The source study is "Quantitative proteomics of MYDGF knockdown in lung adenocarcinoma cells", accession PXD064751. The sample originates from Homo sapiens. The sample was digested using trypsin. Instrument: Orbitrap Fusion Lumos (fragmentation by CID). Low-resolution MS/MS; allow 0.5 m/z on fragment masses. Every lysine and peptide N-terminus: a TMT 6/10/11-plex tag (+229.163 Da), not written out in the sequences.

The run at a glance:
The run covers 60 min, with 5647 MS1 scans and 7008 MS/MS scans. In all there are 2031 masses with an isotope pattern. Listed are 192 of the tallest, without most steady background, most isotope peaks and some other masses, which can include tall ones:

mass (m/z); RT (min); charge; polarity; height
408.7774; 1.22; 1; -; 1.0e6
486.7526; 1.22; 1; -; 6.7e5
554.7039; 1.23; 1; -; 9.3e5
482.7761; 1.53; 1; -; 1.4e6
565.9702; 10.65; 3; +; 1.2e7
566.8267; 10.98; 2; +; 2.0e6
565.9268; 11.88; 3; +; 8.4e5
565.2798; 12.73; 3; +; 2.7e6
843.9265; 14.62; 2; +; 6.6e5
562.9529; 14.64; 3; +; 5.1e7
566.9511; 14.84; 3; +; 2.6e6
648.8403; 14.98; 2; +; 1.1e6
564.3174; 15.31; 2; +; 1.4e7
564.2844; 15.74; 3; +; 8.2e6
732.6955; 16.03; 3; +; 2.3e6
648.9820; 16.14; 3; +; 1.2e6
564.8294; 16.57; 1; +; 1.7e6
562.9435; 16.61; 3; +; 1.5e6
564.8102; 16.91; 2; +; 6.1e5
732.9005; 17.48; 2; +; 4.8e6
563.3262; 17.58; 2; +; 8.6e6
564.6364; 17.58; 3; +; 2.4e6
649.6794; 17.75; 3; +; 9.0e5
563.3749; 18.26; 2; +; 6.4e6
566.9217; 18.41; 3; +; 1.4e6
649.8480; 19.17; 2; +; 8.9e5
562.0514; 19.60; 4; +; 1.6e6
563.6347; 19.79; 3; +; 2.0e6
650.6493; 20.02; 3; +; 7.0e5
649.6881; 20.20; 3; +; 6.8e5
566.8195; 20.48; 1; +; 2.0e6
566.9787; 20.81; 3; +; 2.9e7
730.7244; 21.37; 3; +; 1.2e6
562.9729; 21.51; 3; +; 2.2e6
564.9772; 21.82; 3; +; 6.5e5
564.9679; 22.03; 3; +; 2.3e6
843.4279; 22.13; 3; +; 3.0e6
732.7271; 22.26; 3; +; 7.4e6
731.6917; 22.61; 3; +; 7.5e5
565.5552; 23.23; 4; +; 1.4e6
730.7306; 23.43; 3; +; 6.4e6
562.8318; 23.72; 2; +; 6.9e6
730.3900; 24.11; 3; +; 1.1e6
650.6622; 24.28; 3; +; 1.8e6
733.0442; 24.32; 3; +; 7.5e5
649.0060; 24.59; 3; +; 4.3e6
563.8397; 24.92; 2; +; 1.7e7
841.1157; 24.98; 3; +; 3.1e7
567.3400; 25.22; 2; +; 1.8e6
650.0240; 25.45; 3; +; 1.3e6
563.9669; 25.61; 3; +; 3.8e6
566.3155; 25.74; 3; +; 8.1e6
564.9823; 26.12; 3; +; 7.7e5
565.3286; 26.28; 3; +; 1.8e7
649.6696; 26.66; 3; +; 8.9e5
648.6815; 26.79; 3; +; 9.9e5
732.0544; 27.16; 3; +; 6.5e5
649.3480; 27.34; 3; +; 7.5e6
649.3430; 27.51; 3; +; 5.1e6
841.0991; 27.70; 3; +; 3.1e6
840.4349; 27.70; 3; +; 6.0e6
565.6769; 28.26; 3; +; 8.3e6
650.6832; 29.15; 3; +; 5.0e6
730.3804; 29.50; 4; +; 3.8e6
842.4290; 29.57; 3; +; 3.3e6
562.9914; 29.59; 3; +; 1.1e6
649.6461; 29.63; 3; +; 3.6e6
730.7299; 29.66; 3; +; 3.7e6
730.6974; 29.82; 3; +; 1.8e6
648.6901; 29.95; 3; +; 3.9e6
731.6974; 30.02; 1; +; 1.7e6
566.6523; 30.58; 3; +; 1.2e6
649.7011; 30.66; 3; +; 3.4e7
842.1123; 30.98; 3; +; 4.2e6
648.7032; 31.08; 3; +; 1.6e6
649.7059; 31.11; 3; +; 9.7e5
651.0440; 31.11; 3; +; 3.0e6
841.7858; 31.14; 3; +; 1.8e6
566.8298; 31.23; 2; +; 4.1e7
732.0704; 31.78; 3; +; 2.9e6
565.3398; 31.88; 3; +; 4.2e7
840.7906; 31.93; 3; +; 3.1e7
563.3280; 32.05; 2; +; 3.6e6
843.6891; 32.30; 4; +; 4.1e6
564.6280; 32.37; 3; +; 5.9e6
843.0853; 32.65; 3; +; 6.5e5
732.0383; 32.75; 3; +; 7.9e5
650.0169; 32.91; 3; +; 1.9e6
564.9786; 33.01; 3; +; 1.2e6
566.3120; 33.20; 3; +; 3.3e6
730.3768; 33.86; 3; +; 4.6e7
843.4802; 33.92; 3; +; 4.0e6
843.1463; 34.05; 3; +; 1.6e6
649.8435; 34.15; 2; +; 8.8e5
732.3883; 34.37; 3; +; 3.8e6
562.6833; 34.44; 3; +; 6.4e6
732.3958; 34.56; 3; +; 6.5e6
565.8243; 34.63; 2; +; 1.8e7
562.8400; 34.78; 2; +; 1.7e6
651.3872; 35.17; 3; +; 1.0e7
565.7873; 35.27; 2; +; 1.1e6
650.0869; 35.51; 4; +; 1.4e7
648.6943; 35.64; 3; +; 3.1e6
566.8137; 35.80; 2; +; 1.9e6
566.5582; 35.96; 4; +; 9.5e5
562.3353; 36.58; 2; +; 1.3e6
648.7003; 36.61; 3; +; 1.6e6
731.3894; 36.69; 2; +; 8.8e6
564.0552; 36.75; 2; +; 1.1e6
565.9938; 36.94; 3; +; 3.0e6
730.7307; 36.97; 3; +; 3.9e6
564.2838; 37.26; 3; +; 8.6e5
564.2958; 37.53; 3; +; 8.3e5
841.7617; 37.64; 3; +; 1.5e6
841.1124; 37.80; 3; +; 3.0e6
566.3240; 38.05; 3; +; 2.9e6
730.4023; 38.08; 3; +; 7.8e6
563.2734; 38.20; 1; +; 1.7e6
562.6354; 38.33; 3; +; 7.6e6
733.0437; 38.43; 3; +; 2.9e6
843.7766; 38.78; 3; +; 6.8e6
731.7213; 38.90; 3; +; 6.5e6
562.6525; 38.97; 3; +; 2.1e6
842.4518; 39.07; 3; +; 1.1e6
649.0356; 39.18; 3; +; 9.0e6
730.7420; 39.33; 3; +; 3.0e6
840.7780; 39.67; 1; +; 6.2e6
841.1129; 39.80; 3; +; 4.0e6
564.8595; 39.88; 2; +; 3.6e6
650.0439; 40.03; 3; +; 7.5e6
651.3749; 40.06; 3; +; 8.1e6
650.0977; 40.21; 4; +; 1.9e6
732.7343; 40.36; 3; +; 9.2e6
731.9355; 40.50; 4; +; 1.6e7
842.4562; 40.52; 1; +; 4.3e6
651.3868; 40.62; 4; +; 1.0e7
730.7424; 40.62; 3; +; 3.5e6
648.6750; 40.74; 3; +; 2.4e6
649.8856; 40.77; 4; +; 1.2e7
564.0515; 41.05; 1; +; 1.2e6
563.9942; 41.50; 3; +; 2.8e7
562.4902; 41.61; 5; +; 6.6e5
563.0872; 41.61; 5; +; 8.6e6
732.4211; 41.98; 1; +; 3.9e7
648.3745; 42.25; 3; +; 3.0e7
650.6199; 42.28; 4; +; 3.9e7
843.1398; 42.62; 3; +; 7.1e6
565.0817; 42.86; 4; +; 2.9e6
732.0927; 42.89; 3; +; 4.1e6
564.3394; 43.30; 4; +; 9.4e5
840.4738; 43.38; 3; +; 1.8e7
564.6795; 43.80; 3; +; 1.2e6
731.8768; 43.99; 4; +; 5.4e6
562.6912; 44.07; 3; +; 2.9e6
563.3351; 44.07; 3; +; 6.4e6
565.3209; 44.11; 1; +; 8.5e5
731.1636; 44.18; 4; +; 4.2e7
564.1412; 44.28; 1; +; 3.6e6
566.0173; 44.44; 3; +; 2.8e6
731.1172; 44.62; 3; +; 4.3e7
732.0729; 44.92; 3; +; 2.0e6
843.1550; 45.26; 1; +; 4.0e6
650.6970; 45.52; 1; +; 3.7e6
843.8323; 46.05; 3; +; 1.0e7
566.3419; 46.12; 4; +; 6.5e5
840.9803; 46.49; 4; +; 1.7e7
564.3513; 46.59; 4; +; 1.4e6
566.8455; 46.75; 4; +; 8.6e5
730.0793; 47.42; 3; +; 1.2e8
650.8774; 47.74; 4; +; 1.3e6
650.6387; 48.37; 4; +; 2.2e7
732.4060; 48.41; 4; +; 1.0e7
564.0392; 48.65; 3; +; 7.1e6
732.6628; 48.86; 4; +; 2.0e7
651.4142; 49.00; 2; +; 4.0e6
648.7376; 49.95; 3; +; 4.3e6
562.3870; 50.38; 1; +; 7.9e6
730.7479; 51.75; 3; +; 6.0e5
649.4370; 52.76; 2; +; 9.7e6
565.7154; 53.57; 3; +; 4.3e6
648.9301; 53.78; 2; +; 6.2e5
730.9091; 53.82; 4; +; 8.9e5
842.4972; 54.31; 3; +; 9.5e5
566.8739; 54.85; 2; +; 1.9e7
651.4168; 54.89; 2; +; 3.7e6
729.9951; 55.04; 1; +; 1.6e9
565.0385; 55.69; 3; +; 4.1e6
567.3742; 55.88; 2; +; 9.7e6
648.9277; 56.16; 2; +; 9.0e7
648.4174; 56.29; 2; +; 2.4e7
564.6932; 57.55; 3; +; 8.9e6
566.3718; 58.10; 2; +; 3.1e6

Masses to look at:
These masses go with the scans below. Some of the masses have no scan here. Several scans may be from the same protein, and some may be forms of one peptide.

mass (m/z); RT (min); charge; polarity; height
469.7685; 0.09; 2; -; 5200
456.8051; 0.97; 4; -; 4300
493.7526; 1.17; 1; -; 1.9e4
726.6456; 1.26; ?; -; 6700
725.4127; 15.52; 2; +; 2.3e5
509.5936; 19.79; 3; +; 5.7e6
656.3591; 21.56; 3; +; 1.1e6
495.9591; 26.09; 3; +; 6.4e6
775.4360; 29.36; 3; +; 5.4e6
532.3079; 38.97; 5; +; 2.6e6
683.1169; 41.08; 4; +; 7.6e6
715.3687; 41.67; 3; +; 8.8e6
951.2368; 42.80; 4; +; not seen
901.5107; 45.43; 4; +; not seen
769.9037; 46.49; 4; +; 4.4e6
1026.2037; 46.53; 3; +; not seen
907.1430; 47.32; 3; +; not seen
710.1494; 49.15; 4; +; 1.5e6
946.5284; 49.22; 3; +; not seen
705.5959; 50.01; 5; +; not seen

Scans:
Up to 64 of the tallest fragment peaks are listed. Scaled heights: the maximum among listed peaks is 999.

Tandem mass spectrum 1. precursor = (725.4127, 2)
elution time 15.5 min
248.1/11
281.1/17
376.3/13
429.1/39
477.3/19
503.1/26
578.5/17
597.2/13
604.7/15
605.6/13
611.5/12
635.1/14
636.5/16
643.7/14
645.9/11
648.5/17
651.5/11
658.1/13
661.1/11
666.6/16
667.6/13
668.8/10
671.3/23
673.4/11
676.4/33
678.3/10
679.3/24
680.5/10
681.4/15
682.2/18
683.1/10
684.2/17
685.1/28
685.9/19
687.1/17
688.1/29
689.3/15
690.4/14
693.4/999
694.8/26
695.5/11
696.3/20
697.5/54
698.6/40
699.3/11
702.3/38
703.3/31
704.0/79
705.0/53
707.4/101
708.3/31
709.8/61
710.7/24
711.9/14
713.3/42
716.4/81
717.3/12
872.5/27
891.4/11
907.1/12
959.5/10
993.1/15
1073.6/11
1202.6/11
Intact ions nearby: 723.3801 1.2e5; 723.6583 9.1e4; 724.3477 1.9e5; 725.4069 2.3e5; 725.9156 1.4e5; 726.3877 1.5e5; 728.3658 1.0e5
What each peak is: 716.4 = prec-H2O^2, 872.5 = y6
Matches:
- M[Oxidation]NSPGLQTK	probable
From: Citron Rho-interacting kinase (CIT, O14578)

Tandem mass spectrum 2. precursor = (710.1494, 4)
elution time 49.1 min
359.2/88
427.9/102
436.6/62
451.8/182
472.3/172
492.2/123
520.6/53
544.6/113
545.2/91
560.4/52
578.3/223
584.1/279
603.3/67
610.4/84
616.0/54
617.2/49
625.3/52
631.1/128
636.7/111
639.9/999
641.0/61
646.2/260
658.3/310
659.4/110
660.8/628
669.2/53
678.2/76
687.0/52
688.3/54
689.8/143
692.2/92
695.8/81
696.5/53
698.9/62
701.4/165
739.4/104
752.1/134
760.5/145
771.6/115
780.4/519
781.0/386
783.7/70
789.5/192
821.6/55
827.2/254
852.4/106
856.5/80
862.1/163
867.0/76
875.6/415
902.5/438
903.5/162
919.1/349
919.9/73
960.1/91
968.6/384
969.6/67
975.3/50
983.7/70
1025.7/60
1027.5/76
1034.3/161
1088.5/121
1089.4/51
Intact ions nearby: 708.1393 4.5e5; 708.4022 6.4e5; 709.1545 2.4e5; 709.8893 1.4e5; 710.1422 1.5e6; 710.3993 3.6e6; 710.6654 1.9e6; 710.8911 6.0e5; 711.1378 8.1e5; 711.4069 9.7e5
What each peak is: 359.2 = y3, 451.8 = y7^2, 472.3 = y4, 545.2 = b3, 639.9 = b9^2, 658.3 = y5 or b4, 689.8 = y15^3, 752.1 = y10^2, 771.6 = b5, 780.4 = y11^2, 862.1 = y12^2, 875.6 = b12^2, 902.5 = y7, 903.5 = y7 iso1, 919.1 = y13^2, 968.6 = b13^2, 1034.3 = y15^2, 1088.5 = y8, 1089.4 = y8 iso1
Matches:
- MIAILTENYGGKWPFWLSPR	confident
From: Threonine--tRNA ligase 1, cytoplasmic (TARS1, P26639)

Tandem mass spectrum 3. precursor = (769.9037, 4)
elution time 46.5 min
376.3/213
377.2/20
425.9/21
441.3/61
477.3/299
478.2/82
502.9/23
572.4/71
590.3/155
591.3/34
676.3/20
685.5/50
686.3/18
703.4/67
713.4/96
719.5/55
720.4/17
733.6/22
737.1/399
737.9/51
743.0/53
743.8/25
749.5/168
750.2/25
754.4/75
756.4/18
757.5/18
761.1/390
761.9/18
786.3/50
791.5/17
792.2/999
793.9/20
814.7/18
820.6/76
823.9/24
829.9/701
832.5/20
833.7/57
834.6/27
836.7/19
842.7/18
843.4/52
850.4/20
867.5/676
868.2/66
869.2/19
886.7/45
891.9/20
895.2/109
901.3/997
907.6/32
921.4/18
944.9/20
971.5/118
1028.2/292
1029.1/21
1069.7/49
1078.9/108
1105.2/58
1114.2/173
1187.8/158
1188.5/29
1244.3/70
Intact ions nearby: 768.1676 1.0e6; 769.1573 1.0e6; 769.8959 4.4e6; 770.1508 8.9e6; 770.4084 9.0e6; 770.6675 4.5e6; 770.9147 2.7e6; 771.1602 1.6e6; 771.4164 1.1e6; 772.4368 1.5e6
What each peak is: 376.3 = y1, 377.2 = y1 iso1, 425.9 = y5^2, 477.3 = y2, 478.2 = y2 iso1, 572.4 = y3-H2O, 590.3 = y3, 591.3 = y3 iso1, 676.3 = b9^2, 685.5 = y4-H2O, 686.3 = y4-H2O iso1, 703.4 = y4, 786.3 = b4, 843.4 = b5, 907.6 = b13^2, 971.5 = b14^2, 1028.2 = b15^2, 1078.9 = b16^2, 1114.2 = b17^2, 1187.8 = b18^2, 1244.3 = b19^2
Matches:
- VM[Dioxidation]YMGEEHLFSVEQITAM[Oxidation]LLTK	possible
- VMYM[Dioxidation]GEEHLFSVEQITAM[Oxidation]LLTK	unlikely
From: Heat shock protein 105 kDa (HSPH1, Q92598)

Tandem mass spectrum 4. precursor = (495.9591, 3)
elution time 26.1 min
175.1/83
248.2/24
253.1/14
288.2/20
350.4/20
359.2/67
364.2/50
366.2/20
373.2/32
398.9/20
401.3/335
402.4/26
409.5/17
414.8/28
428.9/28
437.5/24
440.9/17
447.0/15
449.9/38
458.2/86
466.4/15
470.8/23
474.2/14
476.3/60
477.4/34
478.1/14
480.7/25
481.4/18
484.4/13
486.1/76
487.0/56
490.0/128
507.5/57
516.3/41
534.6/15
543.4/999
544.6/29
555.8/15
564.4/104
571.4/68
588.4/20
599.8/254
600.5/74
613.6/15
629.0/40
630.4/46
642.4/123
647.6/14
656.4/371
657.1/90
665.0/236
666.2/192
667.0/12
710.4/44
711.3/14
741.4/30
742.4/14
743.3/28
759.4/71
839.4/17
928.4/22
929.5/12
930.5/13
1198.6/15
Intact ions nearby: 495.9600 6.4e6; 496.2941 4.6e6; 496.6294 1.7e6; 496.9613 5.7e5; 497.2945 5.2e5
What each peak is: 175.1 = y1, 288.2 = y2, 359.2 = b1, 364.2 = b4^2, 401.3 = y3, 402.4 = y3 iso1, 428.9 = b5^2, 458.2 = b2 or y7^2, 486.1 = b6^2, 490.0 = prec-H2O^3, 516.3 = y4, 543.4 = a3 or b7^2, 564.4 = y9^2, 571.4 = b3, 599.8 = b8^2, 630.4 = y5, 656.4 = b9^2, 710.4 = b4-NH3, 711.3 = b4-NH3 iso1, 741.4 = y6-H2O, 742.4 = y6-H2O iso1, 759.4 = y6, 1198.6 = b8
Matches:
- EVLRENDLLR	confident
From: ELKS/Rab6-interacting/CAST family member 1 (ERC1, Q8IUD2)

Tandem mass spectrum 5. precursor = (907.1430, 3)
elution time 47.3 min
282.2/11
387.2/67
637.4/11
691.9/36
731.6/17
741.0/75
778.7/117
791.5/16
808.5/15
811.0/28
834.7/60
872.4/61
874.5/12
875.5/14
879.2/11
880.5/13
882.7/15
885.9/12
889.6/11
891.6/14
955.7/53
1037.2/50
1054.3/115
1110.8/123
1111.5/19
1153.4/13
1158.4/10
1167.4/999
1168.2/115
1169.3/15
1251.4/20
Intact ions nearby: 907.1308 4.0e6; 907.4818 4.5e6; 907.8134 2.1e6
What each peak is: 387.2 = y4, 691.9 = b15^3, 741.0 = b16^3, 778.7 = b17^3, 811.0 = b18^3, 872.4 = b20^3, 955.7 = b14^2, 1037.2 = b15^2, 1054.3 = y18^2, 1110.8 = b16^2, 1167.4 = b17^2
Matches:
- M[Oxidation]VHFDLLHEDVSLQYFIPALS	confident
From: Checkpoint protein HUS1 (HUS1, O60921)

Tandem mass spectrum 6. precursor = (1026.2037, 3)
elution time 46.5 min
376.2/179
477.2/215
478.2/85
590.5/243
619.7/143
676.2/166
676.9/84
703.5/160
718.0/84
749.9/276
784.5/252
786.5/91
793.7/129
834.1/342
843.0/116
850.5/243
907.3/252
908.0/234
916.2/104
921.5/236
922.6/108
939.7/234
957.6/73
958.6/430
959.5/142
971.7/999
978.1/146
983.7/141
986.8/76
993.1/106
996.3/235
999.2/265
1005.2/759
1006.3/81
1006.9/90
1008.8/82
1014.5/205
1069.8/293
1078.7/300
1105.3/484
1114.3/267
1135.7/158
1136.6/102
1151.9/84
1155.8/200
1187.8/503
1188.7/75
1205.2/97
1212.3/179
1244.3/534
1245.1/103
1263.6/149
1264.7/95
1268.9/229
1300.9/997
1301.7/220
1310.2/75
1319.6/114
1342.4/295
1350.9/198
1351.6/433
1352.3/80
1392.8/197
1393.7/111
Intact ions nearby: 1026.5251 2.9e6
What each peak is: 376.2 = y1, 477.2 = y2, 478.2 = y2 iso1, 590.5 = y3, 619.7 = b8^2, 676.2 = b9^2, 703.5 = y4, 749.9 = b10^2, 784.5 = b11-H2O^2, 786.5 = b4, 793.7 = b11^2, 834.1 = b12-H2O^2, 843.0 = b12^2, 850.5 = y5, 907.3 = b13^2, 921.5 = y6, 922.6 = y6 iso1, 971.7 = b14^2, 1078.7 = b16^2, 1105.3 = b17-H2O^2, 1114.3 = b17^2, 1135.7 = y8, 1136.6 = y8 iso1, 1187.8 = b18^2, 1244.3 = b19^2, 1263.6 = y9, 1264.7 = y9 iso1, 1300.9 = b20^2, 1351.6 = b9 or b21^2, 1392.8 = y10, 1393.7 = y10 iso1
Matches:
- VM[Dioxidation]YMGEEHLFSVEQITAM[Oxidation]LLTK	possible
- VMYM[Dioxidation]GEEHLFSVEQITAM[Oxidation]LLTK	unlikely
From: Heat shock protein 105 kDa (HSPH1, Q92598)

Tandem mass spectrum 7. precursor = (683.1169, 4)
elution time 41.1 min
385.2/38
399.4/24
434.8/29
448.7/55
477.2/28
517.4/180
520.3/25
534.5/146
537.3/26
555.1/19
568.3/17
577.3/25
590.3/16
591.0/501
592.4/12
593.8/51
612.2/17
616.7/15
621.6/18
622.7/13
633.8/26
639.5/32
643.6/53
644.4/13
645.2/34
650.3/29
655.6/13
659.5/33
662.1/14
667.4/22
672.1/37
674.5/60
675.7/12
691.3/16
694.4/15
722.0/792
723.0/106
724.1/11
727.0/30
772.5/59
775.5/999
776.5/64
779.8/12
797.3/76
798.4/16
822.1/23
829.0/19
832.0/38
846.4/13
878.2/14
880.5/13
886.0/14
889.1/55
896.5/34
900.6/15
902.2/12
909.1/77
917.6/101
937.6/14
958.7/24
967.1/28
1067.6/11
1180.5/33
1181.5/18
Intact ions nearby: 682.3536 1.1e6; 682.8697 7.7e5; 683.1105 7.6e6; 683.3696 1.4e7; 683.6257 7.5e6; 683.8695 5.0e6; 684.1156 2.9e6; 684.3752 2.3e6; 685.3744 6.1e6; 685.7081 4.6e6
What each peak is: nothing assigned
Matches: unassigned

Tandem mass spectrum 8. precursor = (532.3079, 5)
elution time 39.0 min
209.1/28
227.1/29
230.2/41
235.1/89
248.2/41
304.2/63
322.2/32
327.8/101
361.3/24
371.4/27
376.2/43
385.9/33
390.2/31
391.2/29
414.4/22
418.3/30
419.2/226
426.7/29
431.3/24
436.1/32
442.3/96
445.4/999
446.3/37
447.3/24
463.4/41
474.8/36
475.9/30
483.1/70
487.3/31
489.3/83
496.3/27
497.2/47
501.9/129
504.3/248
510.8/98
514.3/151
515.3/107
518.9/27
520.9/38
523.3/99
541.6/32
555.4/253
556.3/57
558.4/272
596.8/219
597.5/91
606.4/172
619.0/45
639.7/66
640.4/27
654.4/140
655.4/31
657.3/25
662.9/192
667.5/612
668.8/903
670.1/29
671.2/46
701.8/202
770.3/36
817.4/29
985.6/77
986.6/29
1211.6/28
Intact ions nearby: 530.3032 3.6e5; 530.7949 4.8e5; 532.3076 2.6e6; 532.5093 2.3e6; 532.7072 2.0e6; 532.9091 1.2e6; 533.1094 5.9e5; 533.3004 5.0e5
What each peak is: 327.8 = b4^2, 376.2 = y1, 385.9 = y5^2, 414.4 = a2, 442.3 = b2, 445.4 = y9^3, 463.4 = y2, 555.4 = b3, 556.3 = b3 iso1, 558.4 = y3-H2O or y12^3, 596.8 = y13^3, 597.5 = b9-H2O^2, 606.4 = b9^2, 619.0 = y8^2, 654.4 = b4, 662.9 = b10^2, 667.5 = y9^2, 668.8 = y15^3, 701.8 = y16^3, 985.6 = b7, 986.6 = b7 iso1, 1211.6 = b9
Matches:
- VLIVSEDPELPYM[Oxidation]RPPLSK	confident
From: Apoptosis-inducing factor 1, mitochondrial (AIFM1, O95831)

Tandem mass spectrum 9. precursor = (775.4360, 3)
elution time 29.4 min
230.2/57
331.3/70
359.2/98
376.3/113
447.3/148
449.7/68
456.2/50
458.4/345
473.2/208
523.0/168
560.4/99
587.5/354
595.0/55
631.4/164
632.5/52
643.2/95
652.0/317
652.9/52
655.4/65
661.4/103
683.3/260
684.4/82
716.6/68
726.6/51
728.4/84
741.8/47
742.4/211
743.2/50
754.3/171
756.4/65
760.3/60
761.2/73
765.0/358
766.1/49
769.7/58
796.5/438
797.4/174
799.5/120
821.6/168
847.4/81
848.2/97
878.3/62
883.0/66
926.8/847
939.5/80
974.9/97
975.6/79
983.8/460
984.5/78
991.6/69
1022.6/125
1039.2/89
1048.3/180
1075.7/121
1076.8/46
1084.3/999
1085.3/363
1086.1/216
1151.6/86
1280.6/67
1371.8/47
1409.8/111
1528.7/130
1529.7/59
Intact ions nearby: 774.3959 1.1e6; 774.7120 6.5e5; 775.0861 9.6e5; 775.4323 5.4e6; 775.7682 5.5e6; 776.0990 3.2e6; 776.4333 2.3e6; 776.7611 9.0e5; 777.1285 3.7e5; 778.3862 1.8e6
What each peak is: 331.3 = a1, 359.2 = b1, 376.3 = y1, 447.3 = y2, 456.2 = b2-NH3, 458.4 = y6^2, 473.2 = b2, 523.0 = y7^2, 560.4 = y3, 587.5 = y8^2, 631.4 = y4, 632.5 = y4 iso1, 652.0 = y9^2, 655.4 = a4, 683.3 = b4, 684.4 = b4 iso1, 716.6 = y10^2, 760.3 = b11-H2O^2, 765.0 = y11^2, 796.5 = b5, 797.4 = b5 iso1, 821.6 = y12^2, 847.4 = b12^2, 878.3 = y13^2, 883.0 = b13^2, 926.8 = y14^2, 939.5 = b14^2, 974.9 = b15^2 or y15-H2O^2, 983.8 = y15^2, 1022.6 = b7, 1151.6 = b8, 1280.6 = b9, 1409.8 = b10, 1528.7 = y11, 1529.7 = y11 iso1
Matches:
- ENPLLPEEEEQRAIAK	confident
From: Eukaryotic translation initiation factor 4 gamma 2 (EIF4G2, P78344)

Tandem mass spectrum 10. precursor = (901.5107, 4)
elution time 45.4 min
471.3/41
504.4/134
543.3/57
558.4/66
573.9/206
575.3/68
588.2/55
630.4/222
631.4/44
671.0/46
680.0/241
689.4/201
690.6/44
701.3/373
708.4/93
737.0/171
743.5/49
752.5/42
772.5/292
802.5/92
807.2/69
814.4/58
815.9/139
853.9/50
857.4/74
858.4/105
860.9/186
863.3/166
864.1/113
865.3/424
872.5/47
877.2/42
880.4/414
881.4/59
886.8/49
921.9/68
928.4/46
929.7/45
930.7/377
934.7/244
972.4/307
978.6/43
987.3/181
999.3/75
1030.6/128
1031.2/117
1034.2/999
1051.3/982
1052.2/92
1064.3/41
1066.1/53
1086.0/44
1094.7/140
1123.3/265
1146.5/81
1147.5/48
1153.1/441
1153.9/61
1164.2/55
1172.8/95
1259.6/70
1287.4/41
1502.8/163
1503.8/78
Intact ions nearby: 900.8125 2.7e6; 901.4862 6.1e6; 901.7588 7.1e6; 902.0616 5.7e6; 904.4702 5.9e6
What each peak is: 504.4 = y2, 558.4 = y3-NH3, 573.9 = b9^2, 575.3 = y3, 680.0 = b11^2, 689.4 = y4, 690.6 = y4 iso1, 708.4 = b12^2, 737.0 = b13^2, 772.5 = b14^2, 802.5 = y5, 815.9 = b15^2, 872.5 = b16^2, 930.7 = y12^2, 987.3 = y13^2, 999.3 = b8, 1030.6 = y7 or y14^2, 1051.3 = b17^2, 1066.1 = y15^2, 1094.7 = y16^2, 1123.3 = y17^2, 1146.5 = b9, 1147.5 = b9 iso1, 1153.1 = b27^3, 1172.8 = y18^2, 1259.6 = b10, 1287.4 = b21^2, 1502.8 = y11, 1503.8 = y11 iso1
Matches:
- ASQPDVDGFLVGGASLKPEFVDIINAKQ	confident
From: Triosephosphate isomerase (TPI1, P60174)

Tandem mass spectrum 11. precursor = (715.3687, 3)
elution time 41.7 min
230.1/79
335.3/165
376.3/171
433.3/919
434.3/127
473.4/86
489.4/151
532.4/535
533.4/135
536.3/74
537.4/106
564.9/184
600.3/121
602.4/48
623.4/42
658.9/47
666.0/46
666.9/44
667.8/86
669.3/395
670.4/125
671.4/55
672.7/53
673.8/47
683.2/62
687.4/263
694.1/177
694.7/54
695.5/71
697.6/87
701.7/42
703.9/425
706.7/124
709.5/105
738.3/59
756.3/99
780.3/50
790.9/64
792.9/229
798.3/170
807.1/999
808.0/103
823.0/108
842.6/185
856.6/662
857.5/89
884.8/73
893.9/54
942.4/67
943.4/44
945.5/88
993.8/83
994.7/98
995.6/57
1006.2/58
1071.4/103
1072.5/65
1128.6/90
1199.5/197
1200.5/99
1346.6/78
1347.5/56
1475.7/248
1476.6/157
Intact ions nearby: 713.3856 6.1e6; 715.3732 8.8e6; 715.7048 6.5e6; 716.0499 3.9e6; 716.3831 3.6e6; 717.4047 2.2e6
What each peak is: 335.3 = y4^2 or b3^2, 376.3 = y1, 433.3 = y2, 434.3 = y2 iso1, 473.4 = y6^2, 532.4 = y3, 533.4 = y3 iso1, 537.4 = y8^2, 564.9 = b7^2, 600.3 = b8^2, 669.3 = b3 or y4, 694.7 = y10^2, 709.5 = prec-H2O^3, 756.3 = b4, 798.3 = y5, 807.1 = b11^2, 856.6 = b12^2, 893.9 = y13^2, 942.4 = b5, 943.4 = b5 iso1, 945.5 = y6, 1071.4 = b6, 1072.5 = b6 iso1, 1128.6 = b7, 1199.5 = b8, 1200.5 = b8 iso1, 1346.6 = b9, 1347.5 = b9 iso1, 1475.7 = b10 or y11
Matches:
- EYFSWEGAFQ[Deamidated]HVGK	probable
From: Elongation factor 1-gamma (EEF1G, P26641)

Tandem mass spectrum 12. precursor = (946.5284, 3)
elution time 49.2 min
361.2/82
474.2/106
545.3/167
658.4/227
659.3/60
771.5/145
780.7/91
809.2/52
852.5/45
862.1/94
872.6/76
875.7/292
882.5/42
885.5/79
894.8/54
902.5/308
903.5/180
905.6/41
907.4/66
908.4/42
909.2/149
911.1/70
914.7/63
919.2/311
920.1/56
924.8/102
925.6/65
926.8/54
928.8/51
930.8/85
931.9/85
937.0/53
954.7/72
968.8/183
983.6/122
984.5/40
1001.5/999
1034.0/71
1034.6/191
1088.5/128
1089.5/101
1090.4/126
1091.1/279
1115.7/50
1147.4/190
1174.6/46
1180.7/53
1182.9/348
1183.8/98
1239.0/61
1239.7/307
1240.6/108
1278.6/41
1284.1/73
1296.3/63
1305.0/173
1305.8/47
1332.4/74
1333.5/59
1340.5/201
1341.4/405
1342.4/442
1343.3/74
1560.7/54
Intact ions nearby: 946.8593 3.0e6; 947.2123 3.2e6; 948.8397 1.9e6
Same neutral mass as scan 2, at another charge and at about the same time. The peaks in common include that scan's b12^2, b13^2, y7, y8, y11^2, y12^2, y13^2 and y15^2.
What each peak is: 361.2 = b1, 474.2 = b2, 545.3 = b3, 658.4 = y5 or b4, 771.5 = b5, 780.7 = y11^2, 862.1 = y12^2, 872.6 = b6, 875.7 = b12^2, 885.5 = y7-NH3, 902.5 = y7, 903.5 = y7 iso1, 919.2 = y13^2, 968.8 = b13^2, 983.6 = y14^2 or b7-H2O, 1001.5 = b7, 1034.0 = y15^2, 1088.5 = y8, 1089.5 = y8 iso1, 1090.4 = y16^2 or b15^2, 1115.7 = b8, 1147.4 = y17^2, 1182.9 = y18^2, 1239.0 = y19^2, 1278.6 = b9, 1284.1 = b18^2, 1332.4 = b19^2
Matches:
- MIAILTENYGGKWPFWLSPR	confident
From: Threonine--tRNA ligase 1, cytoplasmic (TARS1, P26639)

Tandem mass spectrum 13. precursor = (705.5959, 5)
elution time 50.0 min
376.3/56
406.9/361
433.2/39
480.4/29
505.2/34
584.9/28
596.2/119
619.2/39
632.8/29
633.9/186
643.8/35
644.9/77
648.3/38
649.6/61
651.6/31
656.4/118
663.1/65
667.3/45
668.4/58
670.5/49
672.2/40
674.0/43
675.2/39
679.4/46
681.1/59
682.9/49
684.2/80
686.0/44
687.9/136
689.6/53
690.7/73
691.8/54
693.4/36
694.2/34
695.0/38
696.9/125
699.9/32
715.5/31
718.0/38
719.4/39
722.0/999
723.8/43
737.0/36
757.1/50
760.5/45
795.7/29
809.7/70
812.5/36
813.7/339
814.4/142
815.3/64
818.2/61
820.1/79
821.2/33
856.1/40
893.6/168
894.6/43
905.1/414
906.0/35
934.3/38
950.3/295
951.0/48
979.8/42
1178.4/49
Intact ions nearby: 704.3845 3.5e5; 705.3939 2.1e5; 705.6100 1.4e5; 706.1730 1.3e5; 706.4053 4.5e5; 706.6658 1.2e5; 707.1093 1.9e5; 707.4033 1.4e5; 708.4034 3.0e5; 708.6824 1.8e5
What each peak is: 376.3 = y1, 406.9 = y5^2, 505.2 = y2, 687.9 = b8-H2O^2, 696.9 = b8^2, 715.5 = y4, 812.5 = y5, 813.7 = y12^2, 893.6 = b11^2, 950.3 = b12^2
Matches:
- LFGFKEDPFVFIPEDDPLFPPIEK	confident
From: RNA cytosine C(5)-methyltransferase NSUN2 (NSUN2, Q08J23)

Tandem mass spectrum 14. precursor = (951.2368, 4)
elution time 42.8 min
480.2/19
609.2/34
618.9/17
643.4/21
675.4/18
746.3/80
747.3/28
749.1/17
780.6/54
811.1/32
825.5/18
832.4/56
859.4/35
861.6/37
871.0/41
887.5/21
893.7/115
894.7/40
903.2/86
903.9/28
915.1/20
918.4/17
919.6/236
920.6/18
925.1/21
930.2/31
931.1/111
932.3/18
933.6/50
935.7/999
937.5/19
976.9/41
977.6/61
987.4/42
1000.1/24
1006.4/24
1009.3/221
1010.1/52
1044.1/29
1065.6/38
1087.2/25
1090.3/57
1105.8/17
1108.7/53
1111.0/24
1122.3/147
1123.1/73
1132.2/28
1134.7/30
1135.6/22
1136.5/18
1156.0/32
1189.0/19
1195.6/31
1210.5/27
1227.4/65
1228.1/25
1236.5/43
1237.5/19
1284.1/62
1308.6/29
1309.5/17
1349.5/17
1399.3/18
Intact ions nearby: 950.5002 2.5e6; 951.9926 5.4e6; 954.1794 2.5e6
What each peak is: 609.2 = y5, 746.3 = y6, 747.3 = y6 iso1, 859.4 = y7, 893.7 = y15^2, 903.2 = b13^2, 933.6 = b6-H2O, 1006.4 = y8, 1009.3 = b15^2, 1122.3 = b17^2, 1227.4 = b19^2, 1236.5 = y10, 1237.5 = y10 iso1, 1308.6 = b9, 1309.5 = b9 iso1
Matches:
- M[Oxidation]AVQFELEDLNLRPDPEPLLTEM[Oxidation]IHEAAYR	confident
From: Mitochondrial-processing peptidase subunit alpha (PMPCA, Q10713)

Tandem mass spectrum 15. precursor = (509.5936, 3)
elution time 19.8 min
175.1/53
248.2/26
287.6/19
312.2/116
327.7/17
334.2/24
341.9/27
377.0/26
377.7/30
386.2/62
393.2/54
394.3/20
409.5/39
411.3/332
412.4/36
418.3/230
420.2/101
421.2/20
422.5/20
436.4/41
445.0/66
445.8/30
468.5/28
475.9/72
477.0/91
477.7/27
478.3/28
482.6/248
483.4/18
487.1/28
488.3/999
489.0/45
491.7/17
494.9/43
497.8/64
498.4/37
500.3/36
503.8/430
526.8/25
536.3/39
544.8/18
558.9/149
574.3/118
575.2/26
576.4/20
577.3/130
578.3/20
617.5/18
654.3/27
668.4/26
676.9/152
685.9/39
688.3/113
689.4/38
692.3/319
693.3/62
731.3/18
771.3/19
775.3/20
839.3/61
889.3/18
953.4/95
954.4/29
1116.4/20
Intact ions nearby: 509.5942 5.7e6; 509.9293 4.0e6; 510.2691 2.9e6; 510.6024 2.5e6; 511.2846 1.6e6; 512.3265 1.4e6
What each peak is: 175.1 = y1, 312.2 = y2, 411.3 = y3, 412.4 = y3 iso1, 418.3 = y6^2, 420.2 = b5^2, 475.9 = y7^2, 477.0 = b6^2, 478.3 = a2, 488.3 = b2-H2O, 503.8 = prec-H2O^3, 558.9 = b7^2 or y9-H2O^2, 574.3 = y4, 575.2 = y4 iso1, 577.3 = b3, 578.3 = b3 iso1, 676.9 = b9^2, 688.3 = y5, 689.4 = y5 iso1, 692.3 = b4, 693.3 = b4 iso1, 839.3 = b5, 953.4 = b6, 954.4 = b6 iso1
Matches:
- YLADM[Oxidation]NYVHR	confident
From: Ephrin type-B receptor 2 (EPHB2, P29323)

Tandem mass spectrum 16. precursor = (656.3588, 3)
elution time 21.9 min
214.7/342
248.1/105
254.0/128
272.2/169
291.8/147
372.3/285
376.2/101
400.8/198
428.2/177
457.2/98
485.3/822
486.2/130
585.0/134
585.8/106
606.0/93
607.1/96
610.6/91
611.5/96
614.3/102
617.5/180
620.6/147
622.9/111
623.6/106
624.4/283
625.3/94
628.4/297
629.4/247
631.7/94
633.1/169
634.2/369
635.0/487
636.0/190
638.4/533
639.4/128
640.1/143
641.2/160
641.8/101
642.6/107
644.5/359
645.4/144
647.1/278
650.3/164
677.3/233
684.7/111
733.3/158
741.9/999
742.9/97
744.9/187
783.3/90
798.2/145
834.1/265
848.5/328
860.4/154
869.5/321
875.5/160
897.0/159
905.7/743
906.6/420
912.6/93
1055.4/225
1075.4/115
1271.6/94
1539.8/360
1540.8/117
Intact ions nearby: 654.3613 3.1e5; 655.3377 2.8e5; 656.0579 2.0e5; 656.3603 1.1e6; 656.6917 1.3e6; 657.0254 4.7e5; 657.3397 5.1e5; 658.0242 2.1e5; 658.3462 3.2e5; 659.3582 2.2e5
What each peak is: 214.7 = y3^2, 272.2 = y2, 372.3 = b2, 400.8 = y6^2, 428.2 = y3, 485.3 = b3, 486.2 = b3 iso1, 640.1 = b10-H2O^2, 644.5 = y10^2, 741.9 = y12^2, 783.3 = y6-NH3, 834.1 = y14^2, 848.5 = b13^2, 875.5 = b7, 897.0 = b14^2, 1539.8 = b12, 1540.8 = b12 iso1
Matches:
- AAIPPPVYEEQDRPR	confident
From: Splicing factor 45 (RBM17, Q96I25)

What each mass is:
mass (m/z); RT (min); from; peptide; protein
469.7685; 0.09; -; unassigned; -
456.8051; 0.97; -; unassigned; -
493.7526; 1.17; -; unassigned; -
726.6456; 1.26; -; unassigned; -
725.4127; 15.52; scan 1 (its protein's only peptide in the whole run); M[Oxidation]NSPGLQTK; CIT (rests on one peptide)
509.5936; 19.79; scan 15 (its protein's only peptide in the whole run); YLADM[Oxidation]NYVHR; EPHB2 (rests on one peptide)
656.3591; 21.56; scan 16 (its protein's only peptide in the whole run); AAIPPPVYEEQDRPR; RBM17 (rests on one peptide)
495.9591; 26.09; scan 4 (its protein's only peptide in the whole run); EVLRENDLLR; ERC1 (rests on one peptide)
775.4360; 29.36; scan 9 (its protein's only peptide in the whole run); ENPLLPEEEEQRAIAK; EIF4G2 (rests on one peptide)
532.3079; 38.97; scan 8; VLIVSEDPELPYM[Oxidation]RPPLSK; AIFM1
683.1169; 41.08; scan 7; unassigned; -
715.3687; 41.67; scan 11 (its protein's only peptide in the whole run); EYFSWEGAFQ[Deamidated]HVGK; EEF1G (rests on one peptide)
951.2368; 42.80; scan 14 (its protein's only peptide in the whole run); M[Oxidation]AVQFELEDLNLRPDPEPLLTEM[Oxidation]IHEAAYR; PMPCA (rests on one peptide)
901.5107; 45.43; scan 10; ASQPDVDGFLVGGASLKPEFVDIINAKQ; TPI1
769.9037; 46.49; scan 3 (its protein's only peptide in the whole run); VM[Dioxidation]YMGEEHLFSVEQITAM[Oxidation]LLTK (site uncertain); HSPH1 (rests on one peptide)
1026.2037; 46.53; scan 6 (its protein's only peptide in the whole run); VM[Dioxidation]YMGEEHLFSVEQITAM[Oxidation]LLTK (site uncertain); HSPH1 (rests on one peptide)
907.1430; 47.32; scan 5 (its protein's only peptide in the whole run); M[Oxidation]VHFDLLHEDVSLQYFIPALS; HUS1 (rests on one peptide)
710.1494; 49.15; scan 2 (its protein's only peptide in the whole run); MIAILTENYGGKWPFWLSPR; TARS1 (rests on one peptide)
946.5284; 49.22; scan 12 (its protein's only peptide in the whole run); MIAILTENYGGKWPFWLSPR; TARS1 (rests on one peptide)
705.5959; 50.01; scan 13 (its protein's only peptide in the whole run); LFGFKEDPFVFIPEDDPLFPPIEK; NSUN2 (rests on one peptide)